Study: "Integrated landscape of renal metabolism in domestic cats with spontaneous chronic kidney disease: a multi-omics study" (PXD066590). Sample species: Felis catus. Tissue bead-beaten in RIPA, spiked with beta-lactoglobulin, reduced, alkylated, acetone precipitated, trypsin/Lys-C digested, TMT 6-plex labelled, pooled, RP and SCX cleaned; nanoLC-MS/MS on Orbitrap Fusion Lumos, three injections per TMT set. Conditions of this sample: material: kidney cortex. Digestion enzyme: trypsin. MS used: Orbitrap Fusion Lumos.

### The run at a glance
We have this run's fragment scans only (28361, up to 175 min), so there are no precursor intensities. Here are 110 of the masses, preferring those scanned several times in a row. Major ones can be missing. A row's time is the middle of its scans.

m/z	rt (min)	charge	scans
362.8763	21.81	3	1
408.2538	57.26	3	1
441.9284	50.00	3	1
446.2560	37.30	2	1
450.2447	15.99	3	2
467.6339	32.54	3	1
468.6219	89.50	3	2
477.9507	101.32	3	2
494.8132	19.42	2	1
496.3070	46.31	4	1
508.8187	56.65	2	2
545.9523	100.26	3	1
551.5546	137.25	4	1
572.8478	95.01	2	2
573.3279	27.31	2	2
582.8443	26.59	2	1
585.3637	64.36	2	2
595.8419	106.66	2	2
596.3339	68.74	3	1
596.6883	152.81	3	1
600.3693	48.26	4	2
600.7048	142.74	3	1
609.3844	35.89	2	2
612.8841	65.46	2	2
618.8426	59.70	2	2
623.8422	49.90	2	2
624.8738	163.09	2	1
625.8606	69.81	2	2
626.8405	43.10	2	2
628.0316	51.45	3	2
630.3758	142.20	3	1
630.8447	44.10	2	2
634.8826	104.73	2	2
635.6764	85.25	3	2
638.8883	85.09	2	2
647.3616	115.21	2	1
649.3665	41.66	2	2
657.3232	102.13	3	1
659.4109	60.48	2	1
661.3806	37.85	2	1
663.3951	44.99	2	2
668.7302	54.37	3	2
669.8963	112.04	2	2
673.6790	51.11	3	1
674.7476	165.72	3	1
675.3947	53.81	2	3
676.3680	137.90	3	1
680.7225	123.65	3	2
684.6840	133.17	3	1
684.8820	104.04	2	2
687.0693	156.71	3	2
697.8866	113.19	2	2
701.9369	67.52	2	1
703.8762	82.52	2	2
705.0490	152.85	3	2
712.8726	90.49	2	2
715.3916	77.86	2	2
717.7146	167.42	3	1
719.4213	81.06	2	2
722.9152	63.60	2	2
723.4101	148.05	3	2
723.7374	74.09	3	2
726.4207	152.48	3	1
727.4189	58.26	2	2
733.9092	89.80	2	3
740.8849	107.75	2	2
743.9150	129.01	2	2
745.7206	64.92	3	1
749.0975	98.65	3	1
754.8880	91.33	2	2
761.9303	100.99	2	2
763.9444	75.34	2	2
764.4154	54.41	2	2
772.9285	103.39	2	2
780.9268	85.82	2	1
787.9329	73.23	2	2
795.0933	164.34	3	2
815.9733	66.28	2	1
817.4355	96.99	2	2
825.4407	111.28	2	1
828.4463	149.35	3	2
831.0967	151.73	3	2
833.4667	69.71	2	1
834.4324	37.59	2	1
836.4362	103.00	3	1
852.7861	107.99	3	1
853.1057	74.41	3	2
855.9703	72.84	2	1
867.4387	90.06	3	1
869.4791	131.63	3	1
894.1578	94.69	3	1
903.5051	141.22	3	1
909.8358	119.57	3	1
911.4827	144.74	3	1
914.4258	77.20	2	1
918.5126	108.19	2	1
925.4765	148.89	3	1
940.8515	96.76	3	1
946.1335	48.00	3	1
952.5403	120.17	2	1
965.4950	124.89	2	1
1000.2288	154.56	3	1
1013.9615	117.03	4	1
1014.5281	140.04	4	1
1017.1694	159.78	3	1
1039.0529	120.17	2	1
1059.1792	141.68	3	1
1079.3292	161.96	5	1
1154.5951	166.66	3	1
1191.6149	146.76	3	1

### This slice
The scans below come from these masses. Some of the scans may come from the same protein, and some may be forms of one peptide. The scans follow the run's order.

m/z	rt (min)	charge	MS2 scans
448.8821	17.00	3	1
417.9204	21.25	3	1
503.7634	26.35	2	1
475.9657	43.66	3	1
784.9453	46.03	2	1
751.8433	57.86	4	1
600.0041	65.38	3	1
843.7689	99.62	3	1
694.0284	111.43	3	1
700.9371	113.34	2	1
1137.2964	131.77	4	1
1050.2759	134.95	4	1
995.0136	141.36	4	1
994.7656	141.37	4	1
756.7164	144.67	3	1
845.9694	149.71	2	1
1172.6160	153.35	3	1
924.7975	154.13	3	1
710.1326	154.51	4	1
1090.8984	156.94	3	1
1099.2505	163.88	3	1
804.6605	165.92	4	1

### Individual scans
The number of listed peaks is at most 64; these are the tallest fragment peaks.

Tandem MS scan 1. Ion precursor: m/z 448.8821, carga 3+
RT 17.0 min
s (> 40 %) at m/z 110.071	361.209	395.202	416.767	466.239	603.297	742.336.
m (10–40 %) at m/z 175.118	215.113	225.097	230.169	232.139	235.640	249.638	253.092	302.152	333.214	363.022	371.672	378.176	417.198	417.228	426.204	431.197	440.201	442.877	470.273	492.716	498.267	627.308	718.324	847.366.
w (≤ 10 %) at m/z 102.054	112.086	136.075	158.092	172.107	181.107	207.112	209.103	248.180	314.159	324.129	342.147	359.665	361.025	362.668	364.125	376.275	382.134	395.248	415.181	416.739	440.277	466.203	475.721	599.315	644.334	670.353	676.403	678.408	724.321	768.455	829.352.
Likeliest peptide: [TMT6plex]-MHEDHAYGR 99%
Peak identities: 466.239 y4, 110.071 immonium H, 742.336 b4, 395.202 y3, 361.209 b1, 603.297 y5, 498.267 b2, 371.672 b4++, 230.169 whole tag, 440.201 b5++, 302.152 y5++, 431.197 b5-H2O++, 442.877 prec-H2O+++, 175.118 y1, 627.308 b3, 333.214 a1, 215.113 y2-NH3, 718.324 y6, 847.366 y7, 492.716 y8++, 470.273 a2, 232.139 y2, 249.638 b2++, 253.092 internal-DH, 378.176 y3-NH3, 225.097 internal-DH-CO, 359.665 y6++, 314.159 b3++, 209.103 internal-HA, 158.092 y1-NH3, 364.125 internal-HED-H2O, 382.134 internal-HED, 415.181 y7-H2O++, 102.054 immonium E, 599.315 a3, 136.075 immonium Y, 475.721 b6++, 324.129 internal-DHA, 181.107 internal-HA-CO, 724.321 b4-H2O, 362.668 b4-H2O++, 829.352 y7-H2O, 112.086 immonium R-NH3

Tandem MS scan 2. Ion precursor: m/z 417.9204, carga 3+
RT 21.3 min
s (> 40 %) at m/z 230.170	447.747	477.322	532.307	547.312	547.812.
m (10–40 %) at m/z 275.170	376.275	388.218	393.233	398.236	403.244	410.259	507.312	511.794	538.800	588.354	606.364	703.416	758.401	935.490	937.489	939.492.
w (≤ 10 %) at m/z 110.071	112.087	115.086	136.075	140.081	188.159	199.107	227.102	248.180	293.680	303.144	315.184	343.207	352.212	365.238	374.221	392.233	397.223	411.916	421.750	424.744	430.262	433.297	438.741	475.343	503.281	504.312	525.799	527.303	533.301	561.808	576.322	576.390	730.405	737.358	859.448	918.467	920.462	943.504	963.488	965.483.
Likeliest peptide: [TMT6plex]-YGVNNVK[TMT6plex] 60% / [TMT6plex]-YGVNGVGK[TMT6plex] 20% / [TMT6plex]-M[Oxidation]GLVETK[TMT6plex] 5%
Another sequence also explains some of the peaks.
Peak identities for the first candidate: 230.170 whole tag, 376.275 y1, 393.233 b1, 421.750 y6-NH3++, 136.075 immonium Y, 365.238 a1, 411.916 prec-H2O+++, 430.262 y6++, 475.343 y2, 859.448 b6-NH3

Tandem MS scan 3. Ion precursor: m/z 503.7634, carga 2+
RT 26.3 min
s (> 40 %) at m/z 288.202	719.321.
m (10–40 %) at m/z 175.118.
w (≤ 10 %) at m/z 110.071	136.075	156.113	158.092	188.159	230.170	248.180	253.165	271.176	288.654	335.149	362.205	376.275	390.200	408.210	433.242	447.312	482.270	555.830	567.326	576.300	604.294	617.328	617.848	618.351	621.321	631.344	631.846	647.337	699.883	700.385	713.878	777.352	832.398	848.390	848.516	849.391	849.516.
Likeliest peptide: [TMT6plex]-GAMDDLR 90%
Peak identities: 288.202 y2, 719.321 b5, 175.118 y1, 230.170 whole tag, 604.294 b4, 271.176 y2-NH3, 158.092 y1-NH3, 832.398 b6, 576.300 a4

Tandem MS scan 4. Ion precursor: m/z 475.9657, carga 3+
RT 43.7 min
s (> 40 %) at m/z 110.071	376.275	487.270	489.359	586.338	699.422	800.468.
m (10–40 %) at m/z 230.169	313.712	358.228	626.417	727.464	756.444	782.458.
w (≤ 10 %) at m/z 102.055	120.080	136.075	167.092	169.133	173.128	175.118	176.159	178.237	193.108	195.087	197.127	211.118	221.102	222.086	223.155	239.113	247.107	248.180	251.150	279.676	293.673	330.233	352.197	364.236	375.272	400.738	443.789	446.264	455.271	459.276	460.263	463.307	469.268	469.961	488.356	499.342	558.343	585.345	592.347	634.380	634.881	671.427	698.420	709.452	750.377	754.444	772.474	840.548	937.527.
Likeliest peptide: [TMT6plex]-QEVLTHLK[TMT6plex] 99%
Peak identities: 489.359 y2, 376.275 y1, 586.338 b3, 110.071 immonium H, 487.270 b2, 699.422 b4, 800.468 b5, 313.712 y3++, 626.417 y3, 782.458 b5-H2O, 230.169 whole tag, 727.464 y4, 358.228 b1, 364.236 y4++, 558.343 a3, 239.113 internal-TH, 469.268 b6++, 459.276 a2, 223.155 internal-HL-CO, 469.961 prec-H2O+++, 251.150 internal-HL, 772.474 a5, 671.427 a4, 460.263 b6-H2O++, 840.548 y5, 211.118 internal-TH-CO, 352.197 internal-LTH, 330.233 a1, 221.102 internal-TH-H2O, 937.527 b6, 102.055 immonium E, 709.452 y4-H2O

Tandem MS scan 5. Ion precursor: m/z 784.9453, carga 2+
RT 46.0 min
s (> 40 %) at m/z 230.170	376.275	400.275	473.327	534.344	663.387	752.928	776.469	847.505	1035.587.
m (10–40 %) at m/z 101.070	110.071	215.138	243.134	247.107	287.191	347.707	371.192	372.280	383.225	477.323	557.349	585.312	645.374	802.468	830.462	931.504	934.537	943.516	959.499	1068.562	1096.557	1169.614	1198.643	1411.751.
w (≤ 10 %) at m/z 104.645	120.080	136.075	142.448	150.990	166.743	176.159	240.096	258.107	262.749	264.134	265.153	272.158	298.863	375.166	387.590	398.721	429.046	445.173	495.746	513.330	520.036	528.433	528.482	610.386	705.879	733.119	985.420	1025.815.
Likeliest peptide: [TMT6plex]-GLPEGFEHPK[TMT6plex] 99%
Peak identities: 473.327 y2, 230.170 whole tag, 376.275 y1, 400.275 b2, 959.499 b7, 372.280 a2, 287.191 b1, 1096.557 b8, 1169.614 y8, 110.071 immonium H, 931.504 a7, 585.312 y8++, 1068.562 a8, 830.462 b6, 943.516 y6, 802.468 a6, 610.386 y3, 120.080 immonium F

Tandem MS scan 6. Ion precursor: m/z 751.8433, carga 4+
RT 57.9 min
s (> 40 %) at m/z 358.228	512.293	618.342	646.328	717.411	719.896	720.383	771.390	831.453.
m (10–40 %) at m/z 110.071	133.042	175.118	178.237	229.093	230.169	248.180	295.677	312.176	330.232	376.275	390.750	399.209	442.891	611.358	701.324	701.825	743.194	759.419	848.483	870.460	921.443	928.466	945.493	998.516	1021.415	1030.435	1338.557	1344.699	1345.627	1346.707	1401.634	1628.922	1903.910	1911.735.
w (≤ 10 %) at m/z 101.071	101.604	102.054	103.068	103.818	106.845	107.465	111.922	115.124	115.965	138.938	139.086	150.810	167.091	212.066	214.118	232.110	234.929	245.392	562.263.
Likeliest peptide: [TMT6plex]-QPYVNNPC[Carbamidomethyl]GNNN[Deamidated]GGC[Carbamidomethyl]EQVC[Carbamidomethyl]VLSHR isolated at M+1 75% / [TMT6plex]-QPYVNNPC[Carbamidomethyl]GN[Deamidated]NNGGC[Carbamidomethyl]EQVC[Carbamidomethyl]VLSHR isolated at M+1 10% / [TMT6plex]-QPYVNNPC[Carbamidomethyl]GNN[Deamidated]NGGC[Carbamidomethyl]EQVC[Carbamidomethyl]VLSHR isolated at M+1 5%
Peak identities for the first candidate: 358.228 b1, 771.390 y6, 618.342 b3, 512.293 y4, 831.453 b5, 717.411 b4, 399.209 y3, 870.460 y7, 175.118 y1, 110.071 immonium H, 230.169 whole tag, 945.493 b6, 330.232 a1, 611.358 y5, 998.516 y8, 133.042 immonium C(cam), 928.466 b6-NH3, 1401.634 y12, 1021.415 y18-NH3++, 701.825 y12++ isotope, 701.324 y12++, 229.093 internal-NN, 312.176 y2, 214.118 internal-VN, 101.071 immonium Q, 102.054 immonium E

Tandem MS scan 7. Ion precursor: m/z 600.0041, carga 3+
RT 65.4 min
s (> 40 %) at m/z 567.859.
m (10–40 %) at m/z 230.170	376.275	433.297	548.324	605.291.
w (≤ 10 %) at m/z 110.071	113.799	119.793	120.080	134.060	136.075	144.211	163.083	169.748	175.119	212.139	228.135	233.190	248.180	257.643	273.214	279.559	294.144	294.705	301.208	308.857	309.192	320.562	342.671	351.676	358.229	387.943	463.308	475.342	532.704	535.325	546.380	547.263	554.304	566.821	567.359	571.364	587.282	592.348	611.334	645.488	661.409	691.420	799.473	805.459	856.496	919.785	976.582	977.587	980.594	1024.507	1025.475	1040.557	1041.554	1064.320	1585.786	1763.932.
Likeliest peptide: [TMT6plex]-QC[Carbamidomethyl]SPPPQLLNGK[TMT6plex] isolated at M+1 85% / something else 15%
Peak identities: 230.170 whole tag, 605.291 b3, 433.297 y2, 376.275 y1, 1024.507 b7, 358.229 b1, 587.282 b3-H2O

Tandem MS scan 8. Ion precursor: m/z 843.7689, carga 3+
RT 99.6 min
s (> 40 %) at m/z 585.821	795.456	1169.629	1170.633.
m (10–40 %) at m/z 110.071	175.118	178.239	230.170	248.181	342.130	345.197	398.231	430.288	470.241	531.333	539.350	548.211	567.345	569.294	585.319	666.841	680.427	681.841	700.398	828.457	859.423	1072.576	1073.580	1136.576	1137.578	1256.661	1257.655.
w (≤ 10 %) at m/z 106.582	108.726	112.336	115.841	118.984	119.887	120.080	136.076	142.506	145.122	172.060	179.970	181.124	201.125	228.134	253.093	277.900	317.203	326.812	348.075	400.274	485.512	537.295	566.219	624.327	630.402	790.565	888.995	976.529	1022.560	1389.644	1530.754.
Likeliest peptide: [TMT6plex]-SLHLDPEDHSPPFQPISVER 99%
Peak identities: 795.456 b5, 1170.633 y10 isotope, 1169.629 y10, 585.821 y10++ isotope, 1073.580 y9 isotope, 567.345 b3, 1072.576 y9, 110.071 immonium H, 585.319 y10++, 700.398 y6, 230.170 whole tag, 175.118 y1, 680.427 b4, 1137.578 b8 isotope, 430.288 b2, 1136.576 b8, 828.457 y7, 1256.661 y11, 398.231 b5++, 470.241 internal-PPFQ, 342.130 internal-DPE, 539.350 a3, 566.219 internal-PEDHS, 253.093 internal-DH, 317.203 b1, 201.125 internal-IS, 120.080 immonium F

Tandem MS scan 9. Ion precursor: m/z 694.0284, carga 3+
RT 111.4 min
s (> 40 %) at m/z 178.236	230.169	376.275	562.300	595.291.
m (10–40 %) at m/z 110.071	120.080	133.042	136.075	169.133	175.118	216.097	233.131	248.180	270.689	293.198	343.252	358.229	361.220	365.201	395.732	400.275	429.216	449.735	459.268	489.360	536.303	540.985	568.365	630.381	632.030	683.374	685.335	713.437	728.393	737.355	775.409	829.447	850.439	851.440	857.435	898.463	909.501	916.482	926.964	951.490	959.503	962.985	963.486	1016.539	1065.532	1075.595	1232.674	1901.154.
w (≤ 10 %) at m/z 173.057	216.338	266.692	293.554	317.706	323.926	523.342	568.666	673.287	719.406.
Likeliest peptide: [TMT6plex]-QPLC[Carbamidomethyl]TSVNTIYDNAVR 99%
Peak identities: 230.169 whole tag, 737.355 y6, 568.365 b3, 459.268 y4, 358.229 b1, 1065.532 y9, 175.118 y1, 136.075 immonium Y, 898.463 b6-H2O, 728.393 b4, 850.439 y7, 951.490 y8, 133.042 immonium C(cam), 829.447 b5, 916.482 b6

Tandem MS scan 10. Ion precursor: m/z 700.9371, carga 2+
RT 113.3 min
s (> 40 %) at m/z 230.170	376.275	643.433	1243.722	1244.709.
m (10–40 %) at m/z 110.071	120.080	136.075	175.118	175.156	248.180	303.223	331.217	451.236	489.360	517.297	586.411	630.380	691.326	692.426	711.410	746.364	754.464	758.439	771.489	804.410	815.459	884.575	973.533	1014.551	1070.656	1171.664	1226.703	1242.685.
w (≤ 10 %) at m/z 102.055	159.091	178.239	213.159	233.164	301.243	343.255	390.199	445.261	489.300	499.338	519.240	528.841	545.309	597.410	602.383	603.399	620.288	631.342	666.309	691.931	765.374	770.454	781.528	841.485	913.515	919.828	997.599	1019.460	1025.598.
Likeliest peptide: [TMT6plex]-TWLQGPLK[TMT6plex] 99%
Peak identities: 230.170 whole tag, 376.275 y1, 643.433 y4, 331.217 b1, 758.439 b4, 630.380 b3, 517.297 b2, 586.411 y3, 771.489 y5, 1070.656 y7, 884.575 y6, 489.360 y2, 815.459 b5, 754.464 y5-NH3, 303.223 a1, 692.426 prec-NH3++, 602.383 a3, 489.300 a2, 691.931 prec-H2O++, 159.091 immonium W, 997.599 a7, 1025.598 b7

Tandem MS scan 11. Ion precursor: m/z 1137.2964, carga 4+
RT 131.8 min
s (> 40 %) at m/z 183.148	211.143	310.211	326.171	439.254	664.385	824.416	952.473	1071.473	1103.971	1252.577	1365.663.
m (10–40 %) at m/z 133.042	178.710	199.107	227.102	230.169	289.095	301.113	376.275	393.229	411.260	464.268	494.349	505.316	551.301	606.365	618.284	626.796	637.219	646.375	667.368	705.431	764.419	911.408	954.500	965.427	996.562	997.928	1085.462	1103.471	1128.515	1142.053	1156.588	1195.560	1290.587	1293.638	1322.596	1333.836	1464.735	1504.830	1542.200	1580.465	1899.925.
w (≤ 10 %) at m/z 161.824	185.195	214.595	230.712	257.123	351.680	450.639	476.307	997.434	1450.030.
Likeliest peptide: [TMT6plex]-YASIC[Carbamidomethyl]QQN[Deamidated]GLVPIVEPEVLPDGDHDM[Oxidation]EHC[Carbamidomethyl]QYVTEK[TMT6plex] 95%
Peak identities: 664.385 b4, 824.416 b5, 952.473 b6, 1252.577 b9, 183.148 internal-PI-CO, 1071.473 y16-CH4SO++, 211.143 internal-PI, 310.211 internal-LVP, 1365.663 b10, 1103.971 y16++ isotope, 326.171 internal-VEP, 439.254 internal-PIVE, 1464.735 b11, 551.301 b3, 606.365 y3, 1103.471 y16++, 227.102 internal-EP, 376.275 y1, 1195.560 b8, 289.095 internal-C[Carbamidomethyl]Q, 230.169 whole tag, 965.427 y14-CH4SO++, 1290.587 y20-CH4SO++, 464.268 b2, 911.408 y12++, 997.928 y14++ isotope, 301.113 internal-QN[Deamidated]G, 1322.596 y20++, 1293.638 y8, 646.375 b4-H2O, 1156.588 y7, 393.229 b1, 637.219 internal-PDGDHD, 705.431 y4, 996.562 y6, 505.316 y2, 133.042 immonium C(cam), 199.107 internal-EP-CO, 997.434 y14++, 257.123 internal-QQ

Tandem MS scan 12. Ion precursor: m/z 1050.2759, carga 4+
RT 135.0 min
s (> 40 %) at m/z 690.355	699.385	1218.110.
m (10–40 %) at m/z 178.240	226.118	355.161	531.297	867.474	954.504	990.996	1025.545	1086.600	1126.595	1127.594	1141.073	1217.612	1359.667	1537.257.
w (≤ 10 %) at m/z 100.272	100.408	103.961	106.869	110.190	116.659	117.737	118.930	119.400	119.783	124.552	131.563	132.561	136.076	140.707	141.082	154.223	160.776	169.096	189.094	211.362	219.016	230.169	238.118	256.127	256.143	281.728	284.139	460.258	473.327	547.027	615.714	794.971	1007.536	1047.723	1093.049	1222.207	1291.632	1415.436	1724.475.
Likeliest peptide: [TMT6plex]-TEAPAPASATPQEPWPGPTTPSPTSRPPWAVDPAFAER isolated at M+1 20% / [TMT6plex]-TEAPAPASATPQ[Deamidated]EPWPGPTTPSPTSRPPWAVDPAFAER 10% / something else 70%
Peak identities for the first candidate: 690.355 y6, 699.385 b5, 1218.110 y23++ isotope, 990.996 y18++, 355.161 internal-PQE, 1127.594 b10 isotope, 1126.595 b10, 531.297 b3, 1025.545 b9, 867.474 b7, 1217.612 y23++, 954.504 b8, 460.258 b2, 238.118 internal-PAS-H2O, 230.169 whole tag, 1007.536 b9-H2O, 256.127 internal-PAS

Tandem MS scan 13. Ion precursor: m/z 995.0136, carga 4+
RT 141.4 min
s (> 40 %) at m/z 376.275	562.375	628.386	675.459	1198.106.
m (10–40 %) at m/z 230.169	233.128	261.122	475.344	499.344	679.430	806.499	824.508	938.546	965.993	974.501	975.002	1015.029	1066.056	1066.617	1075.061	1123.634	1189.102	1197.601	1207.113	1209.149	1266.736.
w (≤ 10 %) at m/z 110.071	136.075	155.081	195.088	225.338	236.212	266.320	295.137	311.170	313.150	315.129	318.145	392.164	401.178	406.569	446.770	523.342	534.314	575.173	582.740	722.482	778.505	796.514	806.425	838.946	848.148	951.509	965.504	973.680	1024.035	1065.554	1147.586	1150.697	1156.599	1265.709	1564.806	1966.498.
Likeliest peptide: [TMT6plex]-GLVEPVNIVDN[Deamidated]GDGTHTVTYTPSQEGPYMISVK[TMT6plex] 70% / something else 30%
Peak identities: 562.375 y3, 675.459 y4, 376.275 y1, 628.386 b4, 1198.106 b21-H2O++, 806.499 y5, 475.344 y2, 975.002 b17++, 499.344 b3, 1066.056 b19-H2O++, 938.546 b7, 233.128 internal-PY-CO, 1123.634 y8, 261.122 internal-PY, 824.508 b6, 965.993 b17-H2O++, 1075.061 b19++, 230.169 whole tag, 1207.113 b21++, 1066.617 y7, 1015.029 y16++, 1065.554 y17++, 318.145 internal-GPY, 1150.697 b9, 1147.586 b20-H2O++, 313.150 internal-PSQ, 965.504 y15++, 1564.806 y12, 136.075 immonium Y, 392.164 internal-PYM, 110.071 immonium H, 311.170 internal-PVN, 315.129 internal-QEG, 796.514 a6, 155.081 internal-GP, 295.137 internal-PSQ-H2O

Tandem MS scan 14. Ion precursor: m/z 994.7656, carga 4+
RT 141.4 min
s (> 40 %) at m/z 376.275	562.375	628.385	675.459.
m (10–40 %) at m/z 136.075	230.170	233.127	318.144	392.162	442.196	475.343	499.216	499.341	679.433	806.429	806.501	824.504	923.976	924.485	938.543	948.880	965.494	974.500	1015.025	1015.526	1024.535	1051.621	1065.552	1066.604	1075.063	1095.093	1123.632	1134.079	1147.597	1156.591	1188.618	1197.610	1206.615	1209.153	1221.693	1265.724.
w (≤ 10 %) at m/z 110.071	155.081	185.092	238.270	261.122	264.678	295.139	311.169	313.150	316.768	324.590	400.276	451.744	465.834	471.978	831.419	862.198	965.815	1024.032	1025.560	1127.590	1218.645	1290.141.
Likeliest peptide: [TMT6plex]-GLVEPVNIVDNGDGTHTVTYTPSQEGPYMISVK[TMT6plex] 99%
Peak identities: 562.375 y3, 675.459 y4, 376.275 y1, 628.385 b4, 475.343 y2, 938.543 b7, 230.170 whole tag, 1066.604 y7, 1197.610 b21-H2O++, 1024.535 b18++ isotope, 806.501 y5, 924.485 b16++ isotope, 1065.552 y17++, 974.500 b17++, 1015.526 b18-NH3++, 1265.724 b10, 1051.621 b8, 965.494 y15++, 233.127 internal-PY-CO, 1206.615 b21++, 136.075 immonium Y, 1123.632 y8, 923.976 b16++, 318.144 internal-GPY, 392.162 internal-PYM, 824.504 b6, 1134.079 y18++, 499.216 internal-PSQEG, 1015.025 y16++, 442.196 internal-PSQE, 499.341 b3, 1024.032 b18++, 311.169 internal-PVN, 110.071 immonium H, 155.081 internal-GP, 185.092 internal-PS, 1290.141 b23-NH3++, 261.122 internal-PY, 400.276 b2, 313.150 internal-PSQ, 295.139 internal-PSQ-H2O

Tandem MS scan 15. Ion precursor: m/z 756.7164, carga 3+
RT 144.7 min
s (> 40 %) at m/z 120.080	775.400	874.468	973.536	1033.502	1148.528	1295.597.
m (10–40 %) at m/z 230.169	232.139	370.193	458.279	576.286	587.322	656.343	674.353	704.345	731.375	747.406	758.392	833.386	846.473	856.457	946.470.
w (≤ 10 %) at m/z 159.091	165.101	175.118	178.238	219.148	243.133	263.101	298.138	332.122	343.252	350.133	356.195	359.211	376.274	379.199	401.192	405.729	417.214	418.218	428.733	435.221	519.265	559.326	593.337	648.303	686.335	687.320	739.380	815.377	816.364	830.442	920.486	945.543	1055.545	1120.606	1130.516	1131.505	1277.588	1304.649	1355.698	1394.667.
Likeliest peptide: [TMT6plex]-LDESTVVFN[Deamidated]SLEQGTWGR 40% / something else 60%
Peak identities: 874.468 b6, 775.400 b5, 1148.528 y10, 973.536 b7, 1295.597 y11, 120.080 immonium F, 1033.502 y9, 833.386 y7, 704.345 y6, 946.470 y8, 576.286 y5, 856.457 b6-H2O, 846.473 a6, 458.279 b2, 674.353 b4, 587.322 b3, 747.406 a5, 656.343 b4-H2O, 232.139 y2, 230.169 whole tag, 1131.505 y10-NH3, 687.320 y6-NH3, 418.218 y3, 1394.667 y12, 175.118 y1, 1130.516 y10-H2O, 815.377 y7-H2O, 159.091 immonium W, 945.543 a7, 1277.588 y11-H2O, 1120.606 b8, 519.265 y4, 343.252 b1, 332.122 internal-FN[Deamidated]S-H2O, 263.101 internal-FN[Deamidated], 559.326 a3, 648.303 y11++, 401.192 y3-NH3, 243.133 internal-LE, 686.335 y6-H2O, 1304.649 b10-H2O, 350.133 internal-FN[Deamidated]S, 816.364 y7-NH3

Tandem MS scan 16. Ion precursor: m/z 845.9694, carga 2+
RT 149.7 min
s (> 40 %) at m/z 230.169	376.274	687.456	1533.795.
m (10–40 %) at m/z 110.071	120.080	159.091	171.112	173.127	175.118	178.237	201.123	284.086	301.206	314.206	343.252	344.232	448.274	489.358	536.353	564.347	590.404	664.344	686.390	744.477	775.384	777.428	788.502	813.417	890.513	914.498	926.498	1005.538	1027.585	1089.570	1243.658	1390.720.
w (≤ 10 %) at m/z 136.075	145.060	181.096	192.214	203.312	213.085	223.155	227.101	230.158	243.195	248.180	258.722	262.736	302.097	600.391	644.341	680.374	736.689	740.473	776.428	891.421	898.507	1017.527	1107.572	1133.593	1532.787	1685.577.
Likeliest peptide: [TMT6plex]-AFSELLDQVGGLGR 99%
Peak identities: 230.169 whole tag, 686.390 y7, 1005.538 b7, 664.344 b4, 301.206 b1, 1243.658 y12, 1390.720 y13, 175.118 y1, 777.428 b5, 890.513 b6, 120.080 immonium F, 1027.585 y10, 914.498 y9, 448.274 b2, 1133.593 b8

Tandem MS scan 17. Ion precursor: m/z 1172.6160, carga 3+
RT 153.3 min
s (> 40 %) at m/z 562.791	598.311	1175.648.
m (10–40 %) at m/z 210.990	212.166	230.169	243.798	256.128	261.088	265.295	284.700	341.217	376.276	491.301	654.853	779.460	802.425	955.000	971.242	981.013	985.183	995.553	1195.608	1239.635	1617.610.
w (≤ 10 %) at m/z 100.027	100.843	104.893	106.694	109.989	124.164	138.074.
Likeliest peptide: [TMT6plex]-HLEGLSEEAIMELNLPTGIPM[Oxidation]VYELDK[TMT6plex] 90%
Peak identities: 598.311 b9++, 562.791 b8++, 1175.648 y8-CH4SO, 654.853 b10++, 1195.608 b9, 230.169 whole tag, 376.276 y1, 955.000 b15++, 779.460 b5, 341.217 internal-LNL, 261.088 internal-ME, 491.301 y2, 256.128 internal-PTG

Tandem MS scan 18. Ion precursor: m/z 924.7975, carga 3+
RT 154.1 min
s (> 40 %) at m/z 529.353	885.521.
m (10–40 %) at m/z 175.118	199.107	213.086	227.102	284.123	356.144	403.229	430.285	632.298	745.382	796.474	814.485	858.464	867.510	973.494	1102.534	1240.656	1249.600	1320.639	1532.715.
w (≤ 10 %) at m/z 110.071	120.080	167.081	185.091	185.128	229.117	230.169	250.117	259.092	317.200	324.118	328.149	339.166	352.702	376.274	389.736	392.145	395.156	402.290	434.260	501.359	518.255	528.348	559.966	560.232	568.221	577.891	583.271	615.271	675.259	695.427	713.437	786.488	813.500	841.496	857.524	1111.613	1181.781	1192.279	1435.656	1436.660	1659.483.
Likeliest peptide: [TMT6plex]-SLVPSTAPEEPDAFEDIINDVER 99%
Peak identities: 529.353 b3, 885.521 b7, 430.285 b2, 227.102 internal-PE, 356.144 internal-PEE, 1532.715 y13, 814.485 b6, 1102.534 y9, 973.494 y8, 284.123 internal-PDA, 858.464 y7, 745.382 y6, 1249.600 y10, 632.298 y5, 796.474 b6-H2O, 1320.639 y11, 199.107 internal-PE-CO, 213.086 internal-PD, 403.229 y3, 1240.656 b10, 867.510 b7-H2O, 175.118 y1, 501.359 a3, 230.169 whole tag, 675.259 internal-PDAFED, 857.524 a7, 120.080 immonium F, 713.437 b5, 317.200 b1, 1436.660 y12 isotope, 402.290 a2, 786.488 a6, 568.221 internal-PEEPD, 1111.613 b9, 560.232 internal-PDAFE, 695.427 b5-H2O, 185.091 internal-PS, 518.255 y4, 1435.656 y12, 259.092 internal-EE, 229.117 internal-DI, 583.271 internal-PSTAPE, 615.271 y5-NH3, 167.081 internal-PS-H2O, 392.145 internal-FED

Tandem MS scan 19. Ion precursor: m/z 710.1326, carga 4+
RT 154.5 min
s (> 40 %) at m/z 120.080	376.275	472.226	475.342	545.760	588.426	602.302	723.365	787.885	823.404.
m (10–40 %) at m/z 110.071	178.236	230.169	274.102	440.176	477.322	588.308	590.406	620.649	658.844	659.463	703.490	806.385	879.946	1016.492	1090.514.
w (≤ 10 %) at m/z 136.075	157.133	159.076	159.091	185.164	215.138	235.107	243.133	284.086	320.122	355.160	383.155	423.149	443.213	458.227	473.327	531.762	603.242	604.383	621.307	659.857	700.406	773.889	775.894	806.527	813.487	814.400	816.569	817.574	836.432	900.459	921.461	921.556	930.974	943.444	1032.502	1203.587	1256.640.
Likeliest peptide: [TMT6plex]-EFN[Deamidated]GQHFILEEAITGDFALVK[TMT6plex] 99%
Peak identities: 823.404 b12++, 376.275 y1, 787.885 b11++, 475.342 y2, 545.760 b7++, 120.080 immonium F, 588.426 y3, 602.302 b8++, 723.365 b10++, 472.226 b6++, 658.844 b9++, 659.463 y4, 1016.492 b16++, 806.385 b5, 274.102 internal-TGD, 1090.514 b7, 230.169 whole tag, 110.071 immonium H, 879.946 b13++, 814.400 b12-H2O++, 621.307 b3, 943.444 b6, 1203.587 b8, 215.138 internal-IT, 443.213 internal-LEEA, 921.461 b14-H2O++, 806.527 y5, 921.556 y6, 159.076 internal-TG, 243.133 internal-LE, 320.122 internal-FN[Deamidated]G

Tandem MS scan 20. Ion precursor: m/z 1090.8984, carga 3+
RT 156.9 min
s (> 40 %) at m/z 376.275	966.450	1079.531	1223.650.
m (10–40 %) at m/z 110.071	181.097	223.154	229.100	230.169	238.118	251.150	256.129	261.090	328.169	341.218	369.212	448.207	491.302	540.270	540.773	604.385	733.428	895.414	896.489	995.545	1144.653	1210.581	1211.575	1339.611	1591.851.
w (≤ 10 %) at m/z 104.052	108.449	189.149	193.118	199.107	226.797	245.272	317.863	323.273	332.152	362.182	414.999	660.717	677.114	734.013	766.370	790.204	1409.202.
Likeliest peptide: HLEGLSEEAIMELNLPTGIPMVYELDK[TMT6plex] 99%
Peak identities: 1223.650 y8, 966.450 b9, 376.275 y1, 1079.531 b10, 896.489 y5, 341.218 internal-LNL, 256.129 internal-PTG, 230.169 whole tag, 733.428 y4, 229.100 internal-PM, 238.118 internal-PTG-H2O, 491.302 y2, 604.385 y3, 328.169 internal-PMV, 251.150 b2, 895.414 b8, 1339.611 b12, 1211.575 b11 isotope, 261.090 internal-ME, 1591.851 y12, 223.154 a2, 995.545 y6, 369.212 internal-LPTG, 540.270 b10++, 1210.581 b11, 181.097 internal-PT-H2O, 110.071 immonium H, 448.207 b8++, 766.370 b7, 362.182 b3-H2O, 104.052 immonium M, 199.107 internal-PT

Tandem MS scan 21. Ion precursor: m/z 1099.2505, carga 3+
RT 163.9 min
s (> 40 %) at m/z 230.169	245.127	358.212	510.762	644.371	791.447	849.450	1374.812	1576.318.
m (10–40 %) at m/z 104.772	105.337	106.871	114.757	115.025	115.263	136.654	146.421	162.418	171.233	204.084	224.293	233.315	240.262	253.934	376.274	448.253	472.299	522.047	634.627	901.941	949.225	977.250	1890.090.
Likeliest peptide: [TMT6plex]-EITFENGEELTEEGLPFLILFHMK[TMT6plex] isolated at M+1 90%
Peak identities: 644.371 y3, 1374.812 y9, 849.450 b5, 791.447 y4, 358.212 internal-LPF, 230.169 whole tag, 376.274 y1, 472.299 b2

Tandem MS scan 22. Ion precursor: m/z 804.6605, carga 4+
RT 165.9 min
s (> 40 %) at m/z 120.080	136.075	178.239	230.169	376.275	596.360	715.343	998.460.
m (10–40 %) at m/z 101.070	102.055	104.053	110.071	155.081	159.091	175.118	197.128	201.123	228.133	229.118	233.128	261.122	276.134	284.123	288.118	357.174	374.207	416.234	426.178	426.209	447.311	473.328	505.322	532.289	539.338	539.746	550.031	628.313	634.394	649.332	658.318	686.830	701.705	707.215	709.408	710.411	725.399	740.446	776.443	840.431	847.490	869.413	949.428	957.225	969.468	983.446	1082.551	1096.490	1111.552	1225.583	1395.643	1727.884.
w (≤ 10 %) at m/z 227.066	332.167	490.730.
Likeliest peptide: [TMT6plex]-GEPDSPGELNFPYLFQLLEDEGYK[TMT6plex] 99%
Peak identities: 376.275 y1, 120.080 immonium F, 715.343 b5, 596.360 y3, 998.460 b8, 230.169 whole tag, 136.075 immonium Y, 969.468 y6, 628.313 b4, 725.399 y4, 539.338 y2, 284.123 internal-PGE, 840.431 y5, 416.234 b2, 1225.583 b10, 1082.551 y7, 869.413 b7, 276.134 internal-FQ, 102.055 immonium E, 233.128 internal-PY-CO, 1111.552 b9, 261.122 internal-PY, 374.207 internal-PYL, 649.332 internal-PYLFQ, 658.318 internal-PGELNF, 357.174 internal-ELN, 101.070 immonium Q, 155.081 internal-PG, 228.133 internal-LN

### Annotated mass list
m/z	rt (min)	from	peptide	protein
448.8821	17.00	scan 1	[TMT6plex]-MHEDHAYGR	SARDH
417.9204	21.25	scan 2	[TMT6plex]-YGVNNVK[TMT6plex] (uncertain)	-
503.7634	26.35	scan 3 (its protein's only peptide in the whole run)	[TMT6plex]-GAMDDLR	DNAH10 (rests on one peptide)
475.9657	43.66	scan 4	[TMT6plex]-QEVLTHLK[TMT6plex]	XPO1
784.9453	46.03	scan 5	[TMT6plex]-GLPEGFEHPK[TMT6plex]	CBLIF
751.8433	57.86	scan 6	[TMT6plex]-QPYVNNPC[Carbamidomethyl]GNNN[Deamidated]GGC[Carbamidomethyl]EQVC[Carbamidomethyl]VLSHR isolated at M+1 (uncertain)	LRP2
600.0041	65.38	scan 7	[TMT6plex]-QC[Carbamidomethyl]SPPPQLLNGK[TMT6plex] isolated at M+1	-
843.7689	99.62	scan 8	[TMT6plex]-SLHLDPEDHSPPFQPISVER	LRP2
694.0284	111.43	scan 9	[TMT6plex]-QPLC[Carbamidomethyl]TSVNTIYDNAVR	LRRC59
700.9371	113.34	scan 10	[TMT6plex]-TWLQGPLK[TMT6plex]	GSTP1
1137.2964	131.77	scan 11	[TMT6plex]-YASIC[Carbamidomethyl]QQN[Deamidated]GLVPIVEPEVLPDGDHDM[Oxidation]EHC[Carbamidomethyl]QYVTEK[TMT6plex]	ALDOB
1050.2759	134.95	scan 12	[TMT6plex]-TEAPAPASATPQEPWPGPTTPSPTSRPPWAVDPAFAER isolated at M+1 (only a guess)	PDLIM7, if the peptide is right
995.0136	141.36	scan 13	[TMT6plex]-GLVEPVNIVDN[Deamidated]GDGTHTVTYTPSQEGPYMISVK[TMT6plex] (uncertain)	FLNB, if the peptide is right
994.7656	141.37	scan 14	[TMT6plex]-GLVEPVNIVDNGDGTHTVTYTPSQEGPYMISVK[TMT6plex]	FLNB
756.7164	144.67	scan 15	[TMT6plex]-LDESTVVFN[Deamidated]SLEQGTWGR (only a guess)	Galectin (A0ABI8AAP9), if the peptide is right
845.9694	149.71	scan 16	[TMT6plex]-AFSELLDQVGGLGR	SLC22A12
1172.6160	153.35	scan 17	[TMT6plex]-HLEGLSEEAIMELNLPTGIPM[Oxidation]VYELDK[TMT6plex]	PGAM1
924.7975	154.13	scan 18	[TMT6plex]-SLVPSTAPEEPDAFEDIINDVER	GRB10
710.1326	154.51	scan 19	[TMT6plex]-EFN[Deamidated]GQHFILEEAITGDFALVK[TMT6plex]	OXCT1
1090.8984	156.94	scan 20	HLEGLSEEAIMELNLPTGIPMVYELDK[TMT6plex]	PGAM1
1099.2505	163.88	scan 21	[TMT6plex]-EITFENGEELTEEGLPFLILFHMK[TMT6plex] isolated at M+1	ERP44
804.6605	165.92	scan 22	[TMT6plex]-GEPDSPGELNFPYLFQLLEDEGYK[TMT6plex]	HYI

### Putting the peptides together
- Scans 6 and 8: 2 peptides of EGF-like domain-containing protein (LRP2, A0ABI8A380). These scans cover residues 654-677 and 2401-2420 of its 4651 residues.